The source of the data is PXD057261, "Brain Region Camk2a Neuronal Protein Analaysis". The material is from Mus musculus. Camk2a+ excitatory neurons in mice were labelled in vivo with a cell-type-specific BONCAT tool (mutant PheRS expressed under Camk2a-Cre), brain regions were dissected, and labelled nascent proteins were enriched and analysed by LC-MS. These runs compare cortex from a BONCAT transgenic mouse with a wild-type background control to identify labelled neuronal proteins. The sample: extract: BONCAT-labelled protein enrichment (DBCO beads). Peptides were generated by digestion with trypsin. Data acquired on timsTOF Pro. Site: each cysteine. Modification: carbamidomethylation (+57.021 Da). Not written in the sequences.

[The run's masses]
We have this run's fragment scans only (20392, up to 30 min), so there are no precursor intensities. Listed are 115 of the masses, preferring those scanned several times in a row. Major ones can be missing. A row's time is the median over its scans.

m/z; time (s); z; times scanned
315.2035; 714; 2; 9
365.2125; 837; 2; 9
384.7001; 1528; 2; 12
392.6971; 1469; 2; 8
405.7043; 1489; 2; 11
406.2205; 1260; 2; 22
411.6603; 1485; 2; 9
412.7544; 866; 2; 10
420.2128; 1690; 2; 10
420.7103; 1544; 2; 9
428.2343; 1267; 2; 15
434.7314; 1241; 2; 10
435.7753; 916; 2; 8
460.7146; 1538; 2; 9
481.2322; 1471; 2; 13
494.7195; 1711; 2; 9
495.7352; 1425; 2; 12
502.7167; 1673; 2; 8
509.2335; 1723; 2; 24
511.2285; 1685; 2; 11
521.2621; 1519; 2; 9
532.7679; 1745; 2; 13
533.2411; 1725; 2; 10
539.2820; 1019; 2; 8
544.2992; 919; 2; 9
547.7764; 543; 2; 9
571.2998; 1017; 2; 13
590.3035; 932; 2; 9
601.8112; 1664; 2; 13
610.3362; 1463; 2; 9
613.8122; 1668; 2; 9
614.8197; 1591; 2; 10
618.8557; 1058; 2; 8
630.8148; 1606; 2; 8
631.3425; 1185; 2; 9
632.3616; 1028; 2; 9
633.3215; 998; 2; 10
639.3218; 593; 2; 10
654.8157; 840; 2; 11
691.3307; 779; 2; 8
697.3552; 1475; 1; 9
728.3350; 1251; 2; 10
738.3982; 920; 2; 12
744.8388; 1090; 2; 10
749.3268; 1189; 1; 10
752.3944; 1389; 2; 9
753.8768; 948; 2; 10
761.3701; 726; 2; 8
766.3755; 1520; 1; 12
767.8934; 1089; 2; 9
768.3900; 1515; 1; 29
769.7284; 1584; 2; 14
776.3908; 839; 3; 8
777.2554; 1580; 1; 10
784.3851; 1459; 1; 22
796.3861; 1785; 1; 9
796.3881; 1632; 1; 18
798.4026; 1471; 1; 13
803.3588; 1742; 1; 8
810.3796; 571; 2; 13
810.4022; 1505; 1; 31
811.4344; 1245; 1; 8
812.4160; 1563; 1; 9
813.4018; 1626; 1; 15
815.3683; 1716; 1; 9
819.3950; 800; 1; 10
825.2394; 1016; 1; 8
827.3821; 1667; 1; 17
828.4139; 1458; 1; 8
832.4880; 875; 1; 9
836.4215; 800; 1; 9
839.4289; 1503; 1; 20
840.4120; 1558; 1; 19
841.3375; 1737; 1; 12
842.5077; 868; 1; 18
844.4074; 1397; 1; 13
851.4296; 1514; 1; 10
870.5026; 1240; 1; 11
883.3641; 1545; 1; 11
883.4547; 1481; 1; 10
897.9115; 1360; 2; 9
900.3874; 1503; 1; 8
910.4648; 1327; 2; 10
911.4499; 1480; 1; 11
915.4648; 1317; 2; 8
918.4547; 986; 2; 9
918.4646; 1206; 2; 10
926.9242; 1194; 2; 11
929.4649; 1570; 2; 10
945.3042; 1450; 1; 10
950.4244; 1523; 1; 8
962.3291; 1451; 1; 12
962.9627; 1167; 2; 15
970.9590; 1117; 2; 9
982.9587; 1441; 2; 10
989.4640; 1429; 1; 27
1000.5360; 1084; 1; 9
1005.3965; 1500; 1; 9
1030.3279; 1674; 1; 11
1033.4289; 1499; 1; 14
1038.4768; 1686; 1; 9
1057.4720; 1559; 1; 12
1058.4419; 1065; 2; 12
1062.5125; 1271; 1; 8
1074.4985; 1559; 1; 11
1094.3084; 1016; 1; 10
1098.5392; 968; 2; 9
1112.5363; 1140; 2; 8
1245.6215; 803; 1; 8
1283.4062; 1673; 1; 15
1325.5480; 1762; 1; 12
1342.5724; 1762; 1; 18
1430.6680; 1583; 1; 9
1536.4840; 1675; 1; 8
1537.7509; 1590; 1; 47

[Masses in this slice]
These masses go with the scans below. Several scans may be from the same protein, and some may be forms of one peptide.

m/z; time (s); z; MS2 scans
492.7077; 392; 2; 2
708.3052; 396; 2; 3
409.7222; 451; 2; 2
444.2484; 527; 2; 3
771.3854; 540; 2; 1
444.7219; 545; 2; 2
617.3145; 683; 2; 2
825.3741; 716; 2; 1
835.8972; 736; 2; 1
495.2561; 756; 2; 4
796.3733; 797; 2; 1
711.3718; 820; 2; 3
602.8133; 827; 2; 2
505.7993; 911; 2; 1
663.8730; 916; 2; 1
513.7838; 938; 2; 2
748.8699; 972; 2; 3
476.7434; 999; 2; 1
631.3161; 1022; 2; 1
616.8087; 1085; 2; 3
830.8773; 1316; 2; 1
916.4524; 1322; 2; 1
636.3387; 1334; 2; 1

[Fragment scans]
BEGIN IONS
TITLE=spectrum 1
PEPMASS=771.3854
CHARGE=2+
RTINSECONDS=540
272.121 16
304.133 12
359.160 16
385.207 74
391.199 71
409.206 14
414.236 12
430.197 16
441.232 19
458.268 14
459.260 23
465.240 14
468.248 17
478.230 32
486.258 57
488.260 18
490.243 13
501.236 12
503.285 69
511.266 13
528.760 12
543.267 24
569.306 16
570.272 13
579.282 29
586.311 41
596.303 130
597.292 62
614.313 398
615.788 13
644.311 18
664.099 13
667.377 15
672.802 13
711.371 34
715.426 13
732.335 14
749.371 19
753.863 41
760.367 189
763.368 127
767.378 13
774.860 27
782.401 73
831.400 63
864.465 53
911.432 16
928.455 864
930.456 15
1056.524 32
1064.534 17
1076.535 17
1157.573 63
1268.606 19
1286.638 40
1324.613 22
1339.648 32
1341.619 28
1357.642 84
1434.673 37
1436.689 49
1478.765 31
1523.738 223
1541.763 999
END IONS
Plausible peptides:
- LAAETQPAPNASPM(ox)K (99%)
From: Voltage-dependent N-type calcium channel subunit alpha-1B (Cacna1b, O55017)
Assignments:
AAE internal: 272.121
b4: 385.207
y3: 391.199
y4-CH4SO: 414.236
b5-H2O: 468.248
y4: 478.230
b5: 486.258
y10(2+): 528.760
y11-H2O(2+): 570.272
y11(2+): 579.282
b6-H2O: 596.303
b6-NH3: 597.292
b6: 614.313
b7: 711.371
y7: 760.367
b8: 782.401
y8: 831.400
y9-NH3: 911.432
y9: 928.455
y10: 1056.524
b11: 1064.534
y11: 1157.573
y12-H2O: 1268.606
y13-H2O: 1339.648
y13: 1357.642
prec: 1541.763

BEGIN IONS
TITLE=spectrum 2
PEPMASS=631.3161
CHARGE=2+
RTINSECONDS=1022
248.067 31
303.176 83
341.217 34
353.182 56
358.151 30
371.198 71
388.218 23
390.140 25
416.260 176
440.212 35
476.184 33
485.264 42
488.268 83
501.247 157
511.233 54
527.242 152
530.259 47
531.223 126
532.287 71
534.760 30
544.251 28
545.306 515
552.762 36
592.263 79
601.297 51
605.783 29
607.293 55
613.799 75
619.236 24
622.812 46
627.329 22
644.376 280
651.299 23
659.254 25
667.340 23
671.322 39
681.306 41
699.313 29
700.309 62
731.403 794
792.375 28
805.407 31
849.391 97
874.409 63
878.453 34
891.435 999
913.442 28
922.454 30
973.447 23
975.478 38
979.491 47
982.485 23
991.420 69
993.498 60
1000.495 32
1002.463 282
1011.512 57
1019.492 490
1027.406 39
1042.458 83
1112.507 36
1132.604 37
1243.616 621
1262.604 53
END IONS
Plausible peptides:
- (fo)-ITQCSVEIQR (85%)
From: Syntaxin-7 (Stx7, O70439)
Assignments:
y2: 303.176
b3-H2O: 353.182
b3: 371.198
y3: 416.260
CSVE internal: 476.184
y8-H2O(2+): 501.247
b4: 531.223
y4: 545.306
prec-NH3(2+): 622.812
y5: 644.376
b6-H2O: 699.313
b6-NH3: 700.309
y6: 731.403
y7-NH3: 874.409
y7: 891.435
y8-NH3: 1002.463
y8: 1019.492

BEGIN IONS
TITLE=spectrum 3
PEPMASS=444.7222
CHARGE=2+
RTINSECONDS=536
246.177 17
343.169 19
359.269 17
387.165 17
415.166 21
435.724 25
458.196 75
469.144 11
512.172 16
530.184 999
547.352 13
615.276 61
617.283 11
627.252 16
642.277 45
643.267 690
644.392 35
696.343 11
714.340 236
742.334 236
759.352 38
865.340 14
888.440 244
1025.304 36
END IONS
Plausible peptides:
- (fo)-DRDDIVK (40%)
From: Plasma membrane calcium-transporting ATPase 1 (Atp2b1, G5E829), if the peptide is right
Assignments:
y2: 246.177
y3: 359.269
a3: 387.165
prec-H2O(2+): 435.724
b4-H2O: 512.172
b4: 530.184
a5: 615.276
b5: 643.267
a6: 714.340
b6: 742.334
prec: 888.440

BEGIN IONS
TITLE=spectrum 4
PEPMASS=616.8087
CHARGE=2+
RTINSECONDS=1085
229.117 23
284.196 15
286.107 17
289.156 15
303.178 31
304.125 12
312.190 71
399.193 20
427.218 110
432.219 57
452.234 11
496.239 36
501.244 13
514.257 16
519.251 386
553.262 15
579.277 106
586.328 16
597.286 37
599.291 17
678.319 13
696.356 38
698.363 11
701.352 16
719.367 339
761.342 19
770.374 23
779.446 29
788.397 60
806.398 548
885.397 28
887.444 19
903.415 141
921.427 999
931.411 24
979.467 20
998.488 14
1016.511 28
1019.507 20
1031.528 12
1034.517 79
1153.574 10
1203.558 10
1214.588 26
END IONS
Plausible peptides:
- (fo)-GIIDSTVSEQR (90%)
From: Plasma membrane calcium-transporting ATPase 1 (Atp2b1, G5E829)
Assignments:
ID internal: 229.117
a3: 284.196
y2: 303.178
b3: 312.190
b4: 427.218
y3: 432.219
b5-H2O: 496.239
y4-H2O: 501.244
y4: 519.251
b6-H2O: 597.286
b7-H2O: 696.356
y6-H2O: 701.352
y6: 719.367
y7: 806.398
y8-H2O: 903.415
y8: 921.427
y9: 1034.517

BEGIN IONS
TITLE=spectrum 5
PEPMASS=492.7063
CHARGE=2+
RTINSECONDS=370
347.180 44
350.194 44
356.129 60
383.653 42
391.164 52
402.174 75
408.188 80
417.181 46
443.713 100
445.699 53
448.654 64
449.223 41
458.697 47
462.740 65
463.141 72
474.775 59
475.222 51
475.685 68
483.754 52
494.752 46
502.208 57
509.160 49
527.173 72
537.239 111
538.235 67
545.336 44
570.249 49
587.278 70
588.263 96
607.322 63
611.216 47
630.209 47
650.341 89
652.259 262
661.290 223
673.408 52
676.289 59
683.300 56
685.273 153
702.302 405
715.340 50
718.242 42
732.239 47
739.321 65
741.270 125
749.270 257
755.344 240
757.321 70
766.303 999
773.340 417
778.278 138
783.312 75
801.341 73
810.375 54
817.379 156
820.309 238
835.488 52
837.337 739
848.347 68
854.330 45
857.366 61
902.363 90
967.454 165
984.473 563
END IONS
Plausible peptides:
- FANDENM(ox)K (99%)
From: Lysophosphatidylserine lipase ABHD12 (Abhd12, Q99LR1)
Assignments:
y6(2+): 383.653
y3-NH3: 391.164
y3: 408.188
y4: 537.239
y5-CH4SO: 588.263
y5: 652.259
y6-CH4SO: 702.302
y6-NH3: 749.270
y6: 766.303
y7-CH4SO: 773.340
y7: 837.337

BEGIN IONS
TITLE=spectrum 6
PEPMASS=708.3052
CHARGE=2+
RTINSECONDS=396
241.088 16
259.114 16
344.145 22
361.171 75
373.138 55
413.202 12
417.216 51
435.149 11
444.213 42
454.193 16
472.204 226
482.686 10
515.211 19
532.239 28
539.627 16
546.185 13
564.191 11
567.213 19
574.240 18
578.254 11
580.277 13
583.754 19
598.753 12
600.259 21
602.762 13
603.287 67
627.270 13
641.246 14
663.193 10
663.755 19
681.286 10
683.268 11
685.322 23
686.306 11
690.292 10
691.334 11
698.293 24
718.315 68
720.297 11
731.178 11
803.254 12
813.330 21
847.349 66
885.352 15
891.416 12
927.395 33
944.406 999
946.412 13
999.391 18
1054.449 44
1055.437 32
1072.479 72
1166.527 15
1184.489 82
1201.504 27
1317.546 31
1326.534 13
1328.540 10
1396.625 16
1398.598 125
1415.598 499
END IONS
Plausible peptides:
- VDEQPEDADNQR (99%)
From: Voltage-dependent N-type calcium channel subunit alpha-1B (Cacna1b, O55017)
Assignments:
b3: 344.145
DEQ internal: 373.138
y3: 417.216
b4-H2O: 454.193
b4: 472.204
y4-NH3: 515.211
y4: 532.239
y5: 603.287
b6-NH3: 681.286
b6: 698.293
y6: 718.315
b7: 813.330
y7: 847.349
y8-NH3: 927.395
y8: 944.406
b9: 999.391
y9-H2O: 1054.449
y9-NH3: 1055.437
y9: 1072.479
y10-NH3: 1184.489
y10: 1201.504
prec: 1415.598

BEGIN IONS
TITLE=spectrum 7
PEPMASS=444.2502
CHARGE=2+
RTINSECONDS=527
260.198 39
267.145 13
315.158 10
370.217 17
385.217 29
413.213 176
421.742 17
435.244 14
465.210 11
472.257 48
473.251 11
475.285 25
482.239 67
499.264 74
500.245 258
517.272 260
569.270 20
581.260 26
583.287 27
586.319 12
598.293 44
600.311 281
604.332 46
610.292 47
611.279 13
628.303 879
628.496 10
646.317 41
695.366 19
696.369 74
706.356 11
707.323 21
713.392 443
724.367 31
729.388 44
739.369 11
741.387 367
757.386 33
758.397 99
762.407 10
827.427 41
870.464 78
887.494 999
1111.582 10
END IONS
Plausible peptides:
- (fo)-RVESQLK (85%)
From: Aspartate aminotransferase, mitochondrial (Got2, P05202)
Assignments:
y2: 260.198
b2-NH3: 267.145
a3: 385.217
b3: 413.213
prec-H2O(2+): 435.244
y4: 475.285
b4-H2O: 482.239
b4: 500.245
y5-H2O: 586.319
a5: 600.311
y5: 604.332
b5-H2O: 610.292
b5-NH3: 611.279
b5: 628.303
a6: 713.392
b6-NH3: 724.367
b6: 741.387
prec: 887.494

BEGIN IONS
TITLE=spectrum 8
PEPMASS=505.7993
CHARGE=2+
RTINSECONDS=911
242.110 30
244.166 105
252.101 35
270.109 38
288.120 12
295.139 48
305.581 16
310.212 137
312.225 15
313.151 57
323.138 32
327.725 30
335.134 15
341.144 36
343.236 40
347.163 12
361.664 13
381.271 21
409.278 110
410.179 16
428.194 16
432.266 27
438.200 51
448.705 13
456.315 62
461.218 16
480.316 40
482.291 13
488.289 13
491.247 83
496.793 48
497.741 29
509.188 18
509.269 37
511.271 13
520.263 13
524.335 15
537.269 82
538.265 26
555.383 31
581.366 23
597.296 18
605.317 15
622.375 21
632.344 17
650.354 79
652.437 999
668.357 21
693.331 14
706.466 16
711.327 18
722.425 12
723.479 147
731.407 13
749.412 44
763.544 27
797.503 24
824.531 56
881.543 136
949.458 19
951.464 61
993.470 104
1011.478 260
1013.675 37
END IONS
Plausible peptides:
- EGTAPVLVPK (99%)
From: Voltage-dependent N-type calcium channel subunit alpha-1B (Cacna1b, O55017)
Assignments:
y2: 244.166
b3-H2O: 270.109
b3: 288.120
PVL internal: 310.212
b4-H2O: 341.144
y3: 343.236
PVLV internal: 409.278
y9-H2O(2+): 432.266
b5-H2O: 438.200
y4: 456.315
prec-H2O(2+): 496.793
b6-H2O: 537.269
y5: 555.383
b7-H2O: 650.354
y6: 652.437
b7: 668.357
y7: 723.479
b8-H2O: 749.412
y8: 824.531
y9: 881.543

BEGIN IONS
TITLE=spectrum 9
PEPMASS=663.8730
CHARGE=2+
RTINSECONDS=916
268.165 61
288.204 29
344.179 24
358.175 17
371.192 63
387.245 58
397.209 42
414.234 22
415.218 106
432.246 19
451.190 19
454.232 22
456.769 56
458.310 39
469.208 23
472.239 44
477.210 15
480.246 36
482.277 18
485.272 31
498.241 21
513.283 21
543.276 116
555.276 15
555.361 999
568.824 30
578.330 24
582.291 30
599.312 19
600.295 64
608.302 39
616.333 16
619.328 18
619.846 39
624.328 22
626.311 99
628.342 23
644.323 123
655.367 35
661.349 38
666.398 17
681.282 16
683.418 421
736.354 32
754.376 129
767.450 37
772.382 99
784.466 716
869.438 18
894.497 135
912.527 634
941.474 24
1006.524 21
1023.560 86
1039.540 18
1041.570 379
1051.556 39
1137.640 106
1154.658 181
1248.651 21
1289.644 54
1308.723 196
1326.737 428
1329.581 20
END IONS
Plausible peptides:
- ATLEQTQPAVLR (99%)
From: Voltage-dependent N-type calcium channel subunit alpha-1B (Cacna1b, O55017)
Assignments:
b3-H2O: 268.165
y2: 288.204
TLE internal: 344.179
LEQ internal: 371.192
b4-H2O: 397.209
b4: 415.218
y8(2+): 456.769
y4: 458.310
TLEQ internal: 472.239
b5: 543.276
y5: 555.361
y10-H2O(2+): 568.824
a6: 616.333
y11-NH3(2+): 619.846
b6-H2O: 626.311
b6: 644.323
prec-NH3(2+): 655.367
y6-NH3: 666.398
y6: 683.418
b7-H2O: 754.376
y7-NH3: 767.450
b7: 772.382
y7: 784.466
b8: 869.438
y8: 912.527
y9-H2O: 1023.560
b10: 1039.540
y9: 1041.570
y10-NH3: 1137.640
y10: 1154.658
prec: 1326.737

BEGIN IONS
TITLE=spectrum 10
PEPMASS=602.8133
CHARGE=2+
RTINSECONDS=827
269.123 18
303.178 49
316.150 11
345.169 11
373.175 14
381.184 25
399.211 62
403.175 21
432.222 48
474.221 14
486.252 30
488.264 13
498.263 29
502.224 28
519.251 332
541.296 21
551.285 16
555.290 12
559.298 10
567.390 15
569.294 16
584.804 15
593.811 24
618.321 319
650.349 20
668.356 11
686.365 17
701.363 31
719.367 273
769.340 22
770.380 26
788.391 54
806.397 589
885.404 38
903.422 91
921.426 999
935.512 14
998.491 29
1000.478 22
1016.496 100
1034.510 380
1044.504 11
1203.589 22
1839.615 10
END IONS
Relative to scan 4, the neutral mass is about 27.99 Da lighter. Shared peaks include that scan's y2, y3, y4, y6, y7, y8 and y9.
Plausible peptides:
- GIIDSTVSEQR (99%)
From: Plasma membrane calcium-transporting ATPase 1 (Atp2b1, G5E829)
Assignments:
y2: 303.178
IDS internal: 316.150
y3: 432.222
b5: 486.252
y4-NH3: 502.224
y4: 519.251
b6-H2O: 569.294
prec-H2O(2+): 593.811
y5: 618.321
b7-H2O: 668.356
b7: 686.365
y6-H2O: 701.363
y6: 719.367
y7-H2O: 788.391
y7: 806.397
y8-H2O: 903.422
y8: 921.426
y9-H2O: 1016.496
y9: 1034.510

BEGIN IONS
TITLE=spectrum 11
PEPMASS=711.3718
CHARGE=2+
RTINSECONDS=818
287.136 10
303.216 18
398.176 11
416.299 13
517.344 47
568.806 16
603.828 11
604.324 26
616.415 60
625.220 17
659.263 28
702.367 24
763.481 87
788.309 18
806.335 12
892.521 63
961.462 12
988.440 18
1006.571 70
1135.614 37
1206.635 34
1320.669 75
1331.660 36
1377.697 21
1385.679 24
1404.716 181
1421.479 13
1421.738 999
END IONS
Plausible peptides: not identified

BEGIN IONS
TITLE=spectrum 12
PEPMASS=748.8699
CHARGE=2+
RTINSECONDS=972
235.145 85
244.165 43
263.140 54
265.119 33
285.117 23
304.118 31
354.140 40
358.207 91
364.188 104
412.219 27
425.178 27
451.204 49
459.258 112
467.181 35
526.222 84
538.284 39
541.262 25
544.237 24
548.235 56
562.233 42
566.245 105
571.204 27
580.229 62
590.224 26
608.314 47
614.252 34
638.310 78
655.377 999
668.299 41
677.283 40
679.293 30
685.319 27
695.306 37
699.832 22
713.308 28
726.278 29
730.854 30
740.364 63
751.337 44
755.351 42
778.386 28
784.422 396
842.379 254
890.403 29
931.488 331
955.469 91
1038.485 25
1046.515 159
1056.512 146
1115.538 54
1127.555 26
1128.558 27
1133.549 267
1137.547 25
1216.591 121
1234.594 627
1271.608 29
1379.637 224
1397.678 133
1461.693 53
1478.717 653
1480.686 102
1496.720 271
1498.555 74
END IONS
Plausible peptides:
- VYTSDFEPVTNPK (99%)
From: Serine/threonine-protein kinase NLK (Nlk, O54949)
Assignments:
a2: 235.145
y2: 244.165
b2: 263.140
YT internal: 265.119
y3: 358.207
b3: 364.188
PVTN internal: 412.219
y4: 459.258
b5-H2O: 548.235
b5: 566.245
y6: 655.377
a6: 685.319
b6-H2O: 695.306
b6: 713.308
prec-NH3(2+): 740.364
y7: 784.422
y8: 931.488
b9: 1038.485
y9: 1046.515
y10-H2O: 1115.538
y10: 1133.549
y11-H2O: 1216.591
y11: 1234.594
y12-H2O: 1379.637
y12: 1397.678
prec: 1496.720

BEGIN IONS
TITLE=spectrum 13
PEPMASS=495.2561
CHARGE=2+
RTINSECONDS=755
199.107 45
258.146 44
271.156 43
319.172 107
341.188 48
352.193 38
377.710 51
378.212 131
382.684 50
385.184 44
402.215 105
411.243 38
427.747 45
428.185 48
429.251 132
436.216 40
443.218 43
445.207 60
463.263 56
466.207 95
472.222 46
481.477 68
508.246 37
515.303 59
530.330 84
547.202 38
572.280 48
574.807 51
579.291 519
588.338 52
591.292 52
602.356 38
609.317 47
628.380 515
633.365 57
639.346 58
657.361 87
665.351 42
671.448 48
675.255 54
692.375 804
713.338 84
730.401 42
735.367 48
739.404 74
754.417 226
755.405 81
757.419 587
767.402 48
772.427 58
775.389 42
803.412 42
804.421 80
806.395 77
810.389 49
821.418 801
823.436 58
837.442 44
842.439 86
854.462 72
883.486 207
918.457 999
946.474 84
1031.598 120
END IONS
Plausible peptides:
- APEILM(ox)GSR (99%)
From: Serine/threonine-protein kinase NLK (Nlk, O54949)
Assignments:
y3: 319.172
y4: 466.207
y5: 579.291
y6-CH4SO: 628.380
y6: 692.375
y7-CH4SO: 757.419
y7-H2O: 803.412
y7: 821.418

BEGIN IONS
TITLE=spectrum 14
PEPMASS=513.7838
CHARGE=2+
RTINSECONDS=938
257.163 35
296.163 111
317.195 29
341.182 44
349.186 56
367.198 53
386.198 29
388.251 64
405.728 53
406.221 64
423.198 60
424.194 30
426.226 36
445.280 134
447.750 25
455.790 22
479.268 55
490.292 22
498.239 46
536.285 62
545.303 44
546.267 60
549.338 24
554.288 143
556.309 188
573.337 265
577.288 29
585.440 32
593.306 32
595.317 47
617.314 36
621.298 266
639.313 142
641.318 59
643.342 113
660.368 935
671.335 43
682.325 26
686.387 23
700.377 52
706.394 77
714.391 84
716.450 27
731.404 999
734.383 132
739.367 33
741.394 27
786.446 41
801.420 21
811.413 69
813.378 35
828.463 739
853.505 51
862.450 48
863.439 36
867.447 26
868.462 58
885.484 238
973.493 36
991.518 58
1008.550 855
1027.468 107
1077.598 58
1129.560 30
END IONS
Plausible peptides:
- (fo)-IGPASQGLQK (85%)
From: Carbonic anhydrase 2 (Ca2, P00920)
Assignments:
y2-H2O: 257.163
b3: 296.163
b4-H2O: 349.186
b4: 367.198
y3: 388.251
y8-H2O(2+): 405.728
y8-NH3(2+): 406.221
y4: 445.280
y5-NH3: 556.309
y5: 573.337
b7-H2O: 621.298
b7: 639.313
y6-NH3: 643.342
y6: 660.368
y7-NH3: 714.391
y7: 731.404
b8-H2O: 734.383
y8: 828.463
b9-H2O: 862.450
b9-NH3: 863.439
y9-NH3: 868.462
y9: 885.484

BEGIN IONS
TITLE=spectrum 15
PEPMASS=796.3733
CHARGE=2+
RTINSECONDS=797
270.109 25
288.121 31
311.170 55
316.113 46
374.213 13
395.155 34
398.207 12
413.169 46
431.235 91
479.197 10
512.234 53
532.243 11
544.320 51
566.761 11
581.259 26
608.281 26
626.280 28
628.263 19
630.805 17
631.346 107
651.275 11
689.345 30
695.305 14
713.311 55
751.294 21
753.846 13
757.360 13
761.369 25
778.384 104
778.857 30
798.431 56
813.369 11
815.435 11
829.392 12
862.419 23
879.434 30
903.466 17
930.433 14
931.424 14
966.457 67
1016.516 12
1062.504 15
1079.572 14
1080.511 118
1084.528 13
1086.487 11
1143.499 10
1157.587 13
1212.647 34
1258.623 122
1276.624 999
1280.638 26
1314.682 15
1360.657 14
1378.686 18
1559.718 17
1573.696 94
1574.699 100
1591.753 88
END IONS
Plausible peptides:
- (fo)-GETPVNSTM(ox)SIGQAR (90%)
From: Guanine nucleotide-binding protein G(I)/G(S)/G(O) subunit gamma-3 (Gng3, P63216)
Assignments:
a3: 288.121
PVN internal: 311.170
b3: 316.113
y3: 374.213
b4-H2O: 395.155
b4: 413.169
y4: 431.235
b5: 512.234
y10-NH3(2+): 532.243
y5: 544.320
b6: 626.280
y6: 631.346
y13(2+): 689.345
b7-H2O: 695.305
b7: 713.311
y7-NH3: 761.369
y7: 778.384
y8-CH4SO: 815.435
y8-NH3: 862.419
y8: 879.434
y9: 966.457
y10-CH4SO: 1016.516
y10-H2O: 1062.504
y10: 1080.511
b11-H2O: 1143.499
y12-H2O: 1258.623
y12: 1276.624
y13-NH3: 1360.657

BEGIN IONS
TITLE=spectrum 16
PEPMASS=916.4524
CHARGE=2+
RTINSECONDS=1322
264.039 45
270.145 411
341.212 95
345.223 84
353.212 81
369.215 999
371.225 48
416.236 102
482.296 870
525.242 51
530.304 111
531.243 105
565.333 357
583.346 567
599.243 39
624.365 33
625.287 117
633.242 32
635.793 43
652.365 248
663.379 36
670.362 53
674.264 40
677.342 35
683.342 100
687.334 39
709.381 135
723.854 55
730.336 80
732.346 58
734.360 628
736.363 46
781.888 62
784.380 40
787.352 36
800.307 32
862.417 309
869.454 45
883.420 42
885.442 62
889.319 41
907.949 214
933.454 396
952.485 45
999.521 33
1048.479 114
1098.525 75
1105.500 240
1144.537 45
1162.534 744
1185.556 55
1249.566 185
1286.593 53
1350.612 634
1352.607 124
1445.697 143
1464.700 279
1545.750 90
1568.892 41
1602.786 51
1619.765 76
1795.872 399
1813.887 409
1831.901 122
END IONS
Plausible peptides:
- (fo)-AIGVLTSGGDAQGM(ox)NAAVR (90%)
From: ATP-dependent 6-phosphofructokinase, platelet type (Pfkp, Q9WUA3) (or a close relative)
Assignments:
b3: 270.145
y3: 345.223
b4: 369.215
b5: 482.296
y5: 530.304
b6-H2O: 565.333
b6: 583.346
y13(2+): 625.287
b7-H2O: 652.365
y7-CH4SO: 670.362
y6: 677.342
b8-H2O: 709.381
y15(2+): 732.346
y7: 734.360
y16(2+): 781.888
y8: 862.417
y9-CH4SO: 869.454
prec-NH3(2+): 907.949
y9: 933.454
b11-H2O: 952.485
y10: 1048.479
b12: 1098.525
y11: 1105.500
y12-H2O: 1144.537
y12: 1162.534
y13-CH4SO: 1185.556
y13: 1249.566
y14: 1350.612
y15-H2O: 1445.697
y16-NH3: 1545.750
y17-NH3: 1602.786
y17: 1619.765
prec: 1831.901

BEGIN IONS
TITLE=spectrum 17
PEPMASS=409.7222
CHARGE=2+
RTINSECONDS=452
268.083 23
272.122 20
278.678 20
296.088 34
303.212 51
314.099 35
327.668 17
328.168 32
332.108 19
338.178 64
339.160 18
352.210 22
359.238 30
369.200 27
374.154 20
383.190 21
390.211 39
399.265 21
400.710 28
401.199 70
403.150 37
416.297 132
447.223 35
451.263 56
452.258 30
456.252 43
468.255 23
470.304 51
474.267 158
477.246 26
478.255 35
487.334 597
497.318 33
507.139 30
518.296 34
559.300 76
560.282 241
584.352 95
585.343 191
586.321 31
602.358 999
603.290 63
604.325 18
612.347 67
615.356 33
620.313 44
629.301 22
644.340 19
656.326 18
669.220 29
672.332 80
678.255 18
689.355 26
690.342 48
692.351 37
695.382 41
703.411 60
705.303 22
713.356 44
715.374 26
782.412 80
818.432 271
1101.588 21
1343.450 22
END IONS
Plausible peptides:
- (fo)-STDALRK (80%)
- S(fo)TDALRK (10%)
From: Plasma membrane calcium-transporting ATPase 1 (Atp2b1, G5E829)
Assignments, taking the likeliest candidate:
y2: 303.212
b3-H2O: 314.099
b6-H2O(2+): 327.668
b3: 332.108
y6(2+): 352.210
y3-NH3: 399.265
prec-H2O(2+): 400.710
TDAL internal: 401.199
b4: 403.150
y3: 416.297
DALR internal: 456.252
y4-NH3: 470.304
y4: 487.334
y5-H2O: 584.352
y5-NH3: 585.343
y5: 602.358
b6: 672.332
y6: 703.411
prec: 818.432

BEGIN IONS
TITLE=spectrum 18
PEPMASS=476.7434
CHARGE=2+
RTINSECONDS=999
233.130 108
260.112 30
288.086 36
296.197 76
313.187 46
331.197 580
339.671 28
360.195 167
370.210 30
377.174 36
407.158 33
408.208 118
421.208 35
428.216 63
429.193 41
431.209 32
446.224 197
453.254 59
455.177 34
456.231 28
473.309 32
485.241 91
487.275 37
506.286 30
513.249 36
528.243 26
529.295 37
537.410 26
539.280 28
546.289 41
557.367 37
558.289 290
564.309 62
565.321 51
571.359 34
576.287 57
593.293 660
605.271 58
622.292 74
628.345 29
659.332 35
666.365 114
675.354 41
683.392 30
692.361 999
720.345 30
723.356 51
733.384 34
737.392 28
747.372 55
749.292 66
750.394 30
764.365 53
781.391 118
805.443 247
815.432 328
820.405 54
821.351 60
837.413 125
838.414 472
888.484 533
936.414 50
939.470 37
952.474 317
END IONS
Plausible peptides:
- M(ox)LVFDPSK (99%)
From: Serine/threonine-protein kinase NLK (Nlk, O54949)
Assignments:
a2: 233.130
b3-CH4SO: 296.197
y3-H2O: 313.187
y3: 331.197
b3: 360.195
y4-H2O: 428.216
y4-NH3: 429.193
y4: 446.224
b5-CH4SO: 558.289
y5: 593.293
b5: 622.292
y6: 692.361
y7: 805.443
prec: 952.474

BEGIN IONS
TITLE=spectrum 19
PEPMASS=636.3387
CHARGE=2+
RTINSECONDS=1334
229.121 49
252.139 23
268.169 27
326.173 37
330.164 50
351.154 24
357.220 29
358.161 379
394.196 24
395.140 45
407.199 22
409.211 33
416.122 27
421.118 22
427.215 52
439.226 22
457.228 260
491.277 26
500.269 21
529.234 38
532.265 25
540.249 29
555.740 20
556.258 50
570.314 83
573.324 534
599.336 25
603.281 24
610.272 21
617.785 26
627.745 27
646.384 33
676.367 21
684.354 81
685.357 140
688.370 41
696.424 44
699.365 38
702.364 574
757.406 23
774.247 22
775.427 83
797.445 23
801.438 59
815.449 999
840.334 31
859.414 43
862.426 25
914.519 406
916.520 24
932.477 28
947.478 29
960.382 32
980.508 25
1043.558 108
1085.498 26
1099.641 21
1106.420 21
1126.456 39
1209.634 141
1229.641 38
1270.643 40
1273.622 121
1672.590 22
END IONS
Plausible peptides:
- (fo)-TVEVLEPEVTK (90%)
From: Cytoplasmic FMR1-interacting protein 2 (Cyfip2, Q5SQX6) (or a close relative)
Assignments:
b2: 229.121
PEV internal: 326.173
a3: 330.164
b3: 358.161
PEVT internal: 427.215
b4: 457.228
b5: 570.314
y5: 573.324
y6-H2O: 684.354
b6: 699.365
y6: 702.364
y7-H2O: 797.445
y7: 815.449
y8: 914.519
y9: 1043.558

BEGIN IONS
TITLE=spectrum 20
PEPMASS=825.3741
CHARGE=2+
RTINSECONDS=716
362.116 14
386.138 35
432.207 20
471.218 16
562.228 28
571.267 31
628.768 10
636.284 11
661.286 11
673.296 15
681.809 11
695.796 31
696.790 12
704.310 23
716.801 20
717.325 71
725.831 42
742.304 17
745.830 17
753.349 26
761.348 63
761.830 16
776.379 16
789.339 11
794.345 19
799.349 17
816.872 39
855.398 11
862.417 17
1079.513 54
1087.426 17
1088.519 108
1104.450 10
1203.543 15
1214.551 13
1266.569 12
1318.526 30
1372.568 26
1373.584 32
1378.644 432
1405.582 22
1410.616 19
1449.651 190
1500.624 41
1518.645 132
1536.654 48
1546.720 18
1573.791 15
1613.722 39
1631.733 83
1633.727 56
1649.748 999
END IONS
Plausible peptides:
- LSSCNPETRDETQL (99%)
From: Potassium channel subfamily T member 1 (Kcnt1, Q6ZPR4)
Assignments:
b5: 562.228
b12(2+): 695.796
y12-NH3(2+): 716.801
y7: 862.417
y9: 1088.519
b12-H2O: 1372.568
b13-H2O: 1500.624
b13: 1518.645
y13: 1536.654
prec: 1649.748

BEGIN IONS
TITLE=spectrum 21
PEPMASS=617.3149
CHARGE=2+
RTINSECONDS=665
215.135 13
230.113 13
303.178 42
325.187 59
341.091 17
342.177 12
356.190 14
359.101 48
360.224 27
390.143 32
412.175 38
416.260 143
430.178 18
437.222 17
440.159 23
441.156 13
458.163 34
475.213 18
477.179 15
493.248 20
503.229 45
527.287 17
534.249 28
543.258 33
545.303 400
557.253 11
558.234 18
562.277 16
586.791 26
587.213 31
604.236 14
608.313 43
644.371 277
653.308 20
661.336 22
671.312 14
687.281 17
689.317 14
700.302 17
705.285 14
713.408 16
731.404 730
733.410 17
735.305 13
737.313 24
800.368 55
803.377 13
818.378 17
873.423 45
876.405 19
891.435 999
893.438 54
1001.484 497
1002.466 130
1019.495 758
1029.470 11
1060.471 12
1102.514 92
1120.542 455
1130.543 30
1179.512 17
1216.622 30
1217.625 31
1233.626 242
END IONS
Compared with scan 2, this peptide measures about 28.00 Da lighter. The peaks in common include that scan's y2, y3, y4, y5, y6, y7 and y8. Moved by the same mass: scan 2's b4 to 503.229.
Plausible peptides:
- ITQCSVEIQR (99%)
From: Syntaxin-7 (Stx7, O70439)
Assignments:
b2: 215.135
TQ internal: 230.113
y2: 303.178
b3-H2O: 325.187
TQC internal: 390.143
y3: 416.260
y7-H2O(2+): 437.222
TQCS internal: 477.179
b4: 503.229
y4-H2O: 527.287
y4: 545.303
prec-H2O(2+): 608.313
y5: 644.371
b6-H2O: 671.312
y6: 731.404
b7-H2O: 800.368
b7: 818.378
y7-H2O: 873.423
y7: 891.435
y8-H2O: 1001.484
y8-NH3: 1002.466
y8: 1019.495
y9: 1120.542
prec: 1233.626

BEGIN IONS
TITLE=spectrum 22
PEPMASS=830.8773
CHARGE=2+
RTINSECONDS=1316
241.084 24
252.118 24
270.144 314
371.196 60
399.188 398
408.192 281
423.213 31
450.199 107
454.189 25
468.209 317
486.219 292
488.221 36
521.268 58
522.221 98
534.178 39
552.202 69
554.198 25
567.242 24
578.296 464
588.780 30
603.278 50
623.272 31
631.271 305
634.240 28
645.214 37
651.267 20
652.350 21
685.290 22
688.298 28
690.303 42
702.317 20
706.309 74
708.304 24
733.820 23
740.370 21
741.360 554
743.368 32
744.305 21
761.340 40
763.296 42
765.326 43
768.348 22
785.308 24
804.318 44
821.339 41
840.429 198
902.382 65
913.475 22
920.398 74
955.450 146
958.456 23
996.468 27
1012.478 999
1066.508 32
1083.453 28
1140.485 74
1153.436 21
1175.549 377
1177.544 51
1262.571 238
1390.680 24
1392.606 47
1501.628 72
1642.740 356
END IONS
Plausible peptides:
- (fo)-IQESYGDVYGICTK (90%)
From: Plasma membrane calcium-transporting ATPase 1 (Atp2b1, G5E829)
Assignments:
b2: 270.144
a3: 371.196
b3: 399.188
y3: 408.192
b4-H2O: 468.209
b4: 486.219
y5: 578.296
y11-NH3(2+): 623.272
b5-H2O: 631.271
b6-H2O: 688.298
b6: 706.309
y6: 741.360
b7: 821.339
y7: 840.429
b8-H2O: 902.382
b8: 920.398
y8: 955.450
y9: 1012.478
b9: 1083.453
b10: 1140.485
y10: 1175.549
y11: 1262.571

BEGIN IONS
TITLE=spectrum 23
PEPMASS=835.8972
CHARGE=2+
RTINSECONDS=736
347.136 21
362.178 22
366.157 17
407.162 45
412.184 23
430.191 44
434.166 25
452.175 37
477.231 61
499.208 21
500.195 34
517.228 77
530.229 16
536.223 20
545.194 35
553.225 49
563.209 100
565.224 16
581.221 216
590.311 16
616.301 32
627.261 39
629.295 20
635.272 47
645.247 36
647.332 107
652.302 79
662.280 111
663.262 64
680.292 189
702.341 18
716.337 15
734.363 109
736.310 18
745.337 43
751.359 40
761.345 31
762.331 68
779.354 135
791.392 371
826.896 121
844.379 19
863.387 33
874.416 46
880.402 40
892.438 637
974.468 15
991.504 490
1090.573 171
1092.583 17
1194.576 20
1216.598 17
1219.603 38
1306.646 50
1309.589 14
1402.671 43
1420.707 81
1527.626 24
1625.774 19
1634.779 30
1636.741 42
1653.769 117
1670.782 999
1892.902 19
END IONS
Plausible peptides:
- YSNSEVVTGSGLDSQK (99%)
From: Cytoplasmic FMR1-interacting protein 2 (Cyfip2, Q5SQX6)
Assignments:
b3-H2O: 347.136
NSEV internal: 430.191
b4-H2O: 434.166
b4: 452.175
y4: 477.231
a5: 553.225
b5-H2O: 563.209
b5: 581.221
y5: 590.311
y6: 647.332
b6-H2O: 662.280
b6-NH3: 663.262
b6: 680.292
y14-NH3(2+): 702.341
y7: 734.363
a7: 751.359
b7-H2O: 761.345
b7-NH3: 762.331
b7: 779.354
y8: 791.392
prec-H2O(2+): 826.896
b8-NH3: 863.387
y9-H2O: 874.416
b8: 880.402
y9: 892.438
y10-NH3: 974.468
y10: 991.504
y11: 1090.573
b12: 1194.576
y12: 1219.603
y13: 1306.646
b13: 1309.589
y14-H2O: 1402.671
y14: 1420.707
prec: 1670.782

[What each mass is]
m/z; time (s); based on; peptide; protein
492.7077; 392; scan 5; FANDENM(ox)K; Abhd12
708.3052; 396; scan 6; VDEQPEDADNQR; Cacna1b
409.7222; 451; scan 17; (fo)-STDALRK (site uncertain); Atp2b1
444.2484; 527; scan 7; (fo)-RVESQLK; Got2
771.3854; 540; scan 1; LAAETQPAPNASPM(ox)K; Cacna1b
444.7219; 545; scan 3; (fo)-DRDDIVK (only a guess); Atp2b1, if the peptide is right
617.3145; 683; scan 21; ITQCSVEIQR; Stx7
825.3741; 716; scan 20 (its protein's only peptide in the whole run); LSSCNPETRDETQL; Kcnt1 (rests on one peptide)
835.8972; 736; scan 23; YSNSEVVTGSGLDSQK; Cyfip2
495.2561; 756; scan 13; APEILM(ox)GSR; Nlk
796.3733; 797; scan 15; (fo)-GETPVNSTM(ox)SIGQAR; Gng3
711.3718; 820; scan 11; unlabelled; -
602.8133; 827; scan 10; GIIDSTVSEQR; Atp2b1
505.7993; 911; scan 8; EGTAPVLVPK; Cacna1b
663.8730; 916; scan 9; ATLEQTQPAVLR; Cacna1b
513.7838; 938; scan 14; (fo)-IGPASQGLQK; Ca2
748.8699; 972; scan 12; VYTSDFEPVTNPK; Nlk
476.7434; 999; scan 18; M(ox)LVFDPSK; Nlk
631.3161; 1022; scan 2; (fo)-ITQCSVEIQR; Stx7
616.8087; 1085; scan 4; (fo)-GIIDSTVSEQR; Atp2b1
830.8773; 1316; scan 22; (fo)-IQESYGDVYGICTK; Atp2b1
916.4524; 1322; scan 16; (fo)-AIGVLTSGGDAQGM(ox)NAAVR; Pfkp (or a close relative)
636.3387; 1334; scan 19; (fo)-TVEVLEPEVTK; Cyfip2 (or a close relative)

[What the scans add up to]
- Scans 1, 6, 8 and 9: 4 peptides of Voltage-dependent N-type calcium channel subunit alpha-1B (Cacna1b, O55017). These scans cover residues 939-948, 1040-1051, 1886-1897 and 1996-2010 of its 2327 residues.
- Scans 4, 10, 17 and 22: 3 peptides of Plasma membrane calcium-transporting ATPase 1 (Atp2b1, G5E829). These scans cover residues 42-62 and 779-789 of its 1220 residues. Scan 3 may belong here too.
- Scans 12, 13 and 18: 3 peptides of Serine/threonine-protein kinase NLK (Nlk, O54949). These scans cover residues 308-316, 407-414 and 450-462 of its 527 residues.
- Scans 19 and 23: 2 peptides of Cytoplasmic FMR1-interacting protein 2 (Cyfip2, Q5SQX6). These scans cover residues 111-121 and 366-381 of its 1253 residues. 1 of the peptides could also come from a close relative.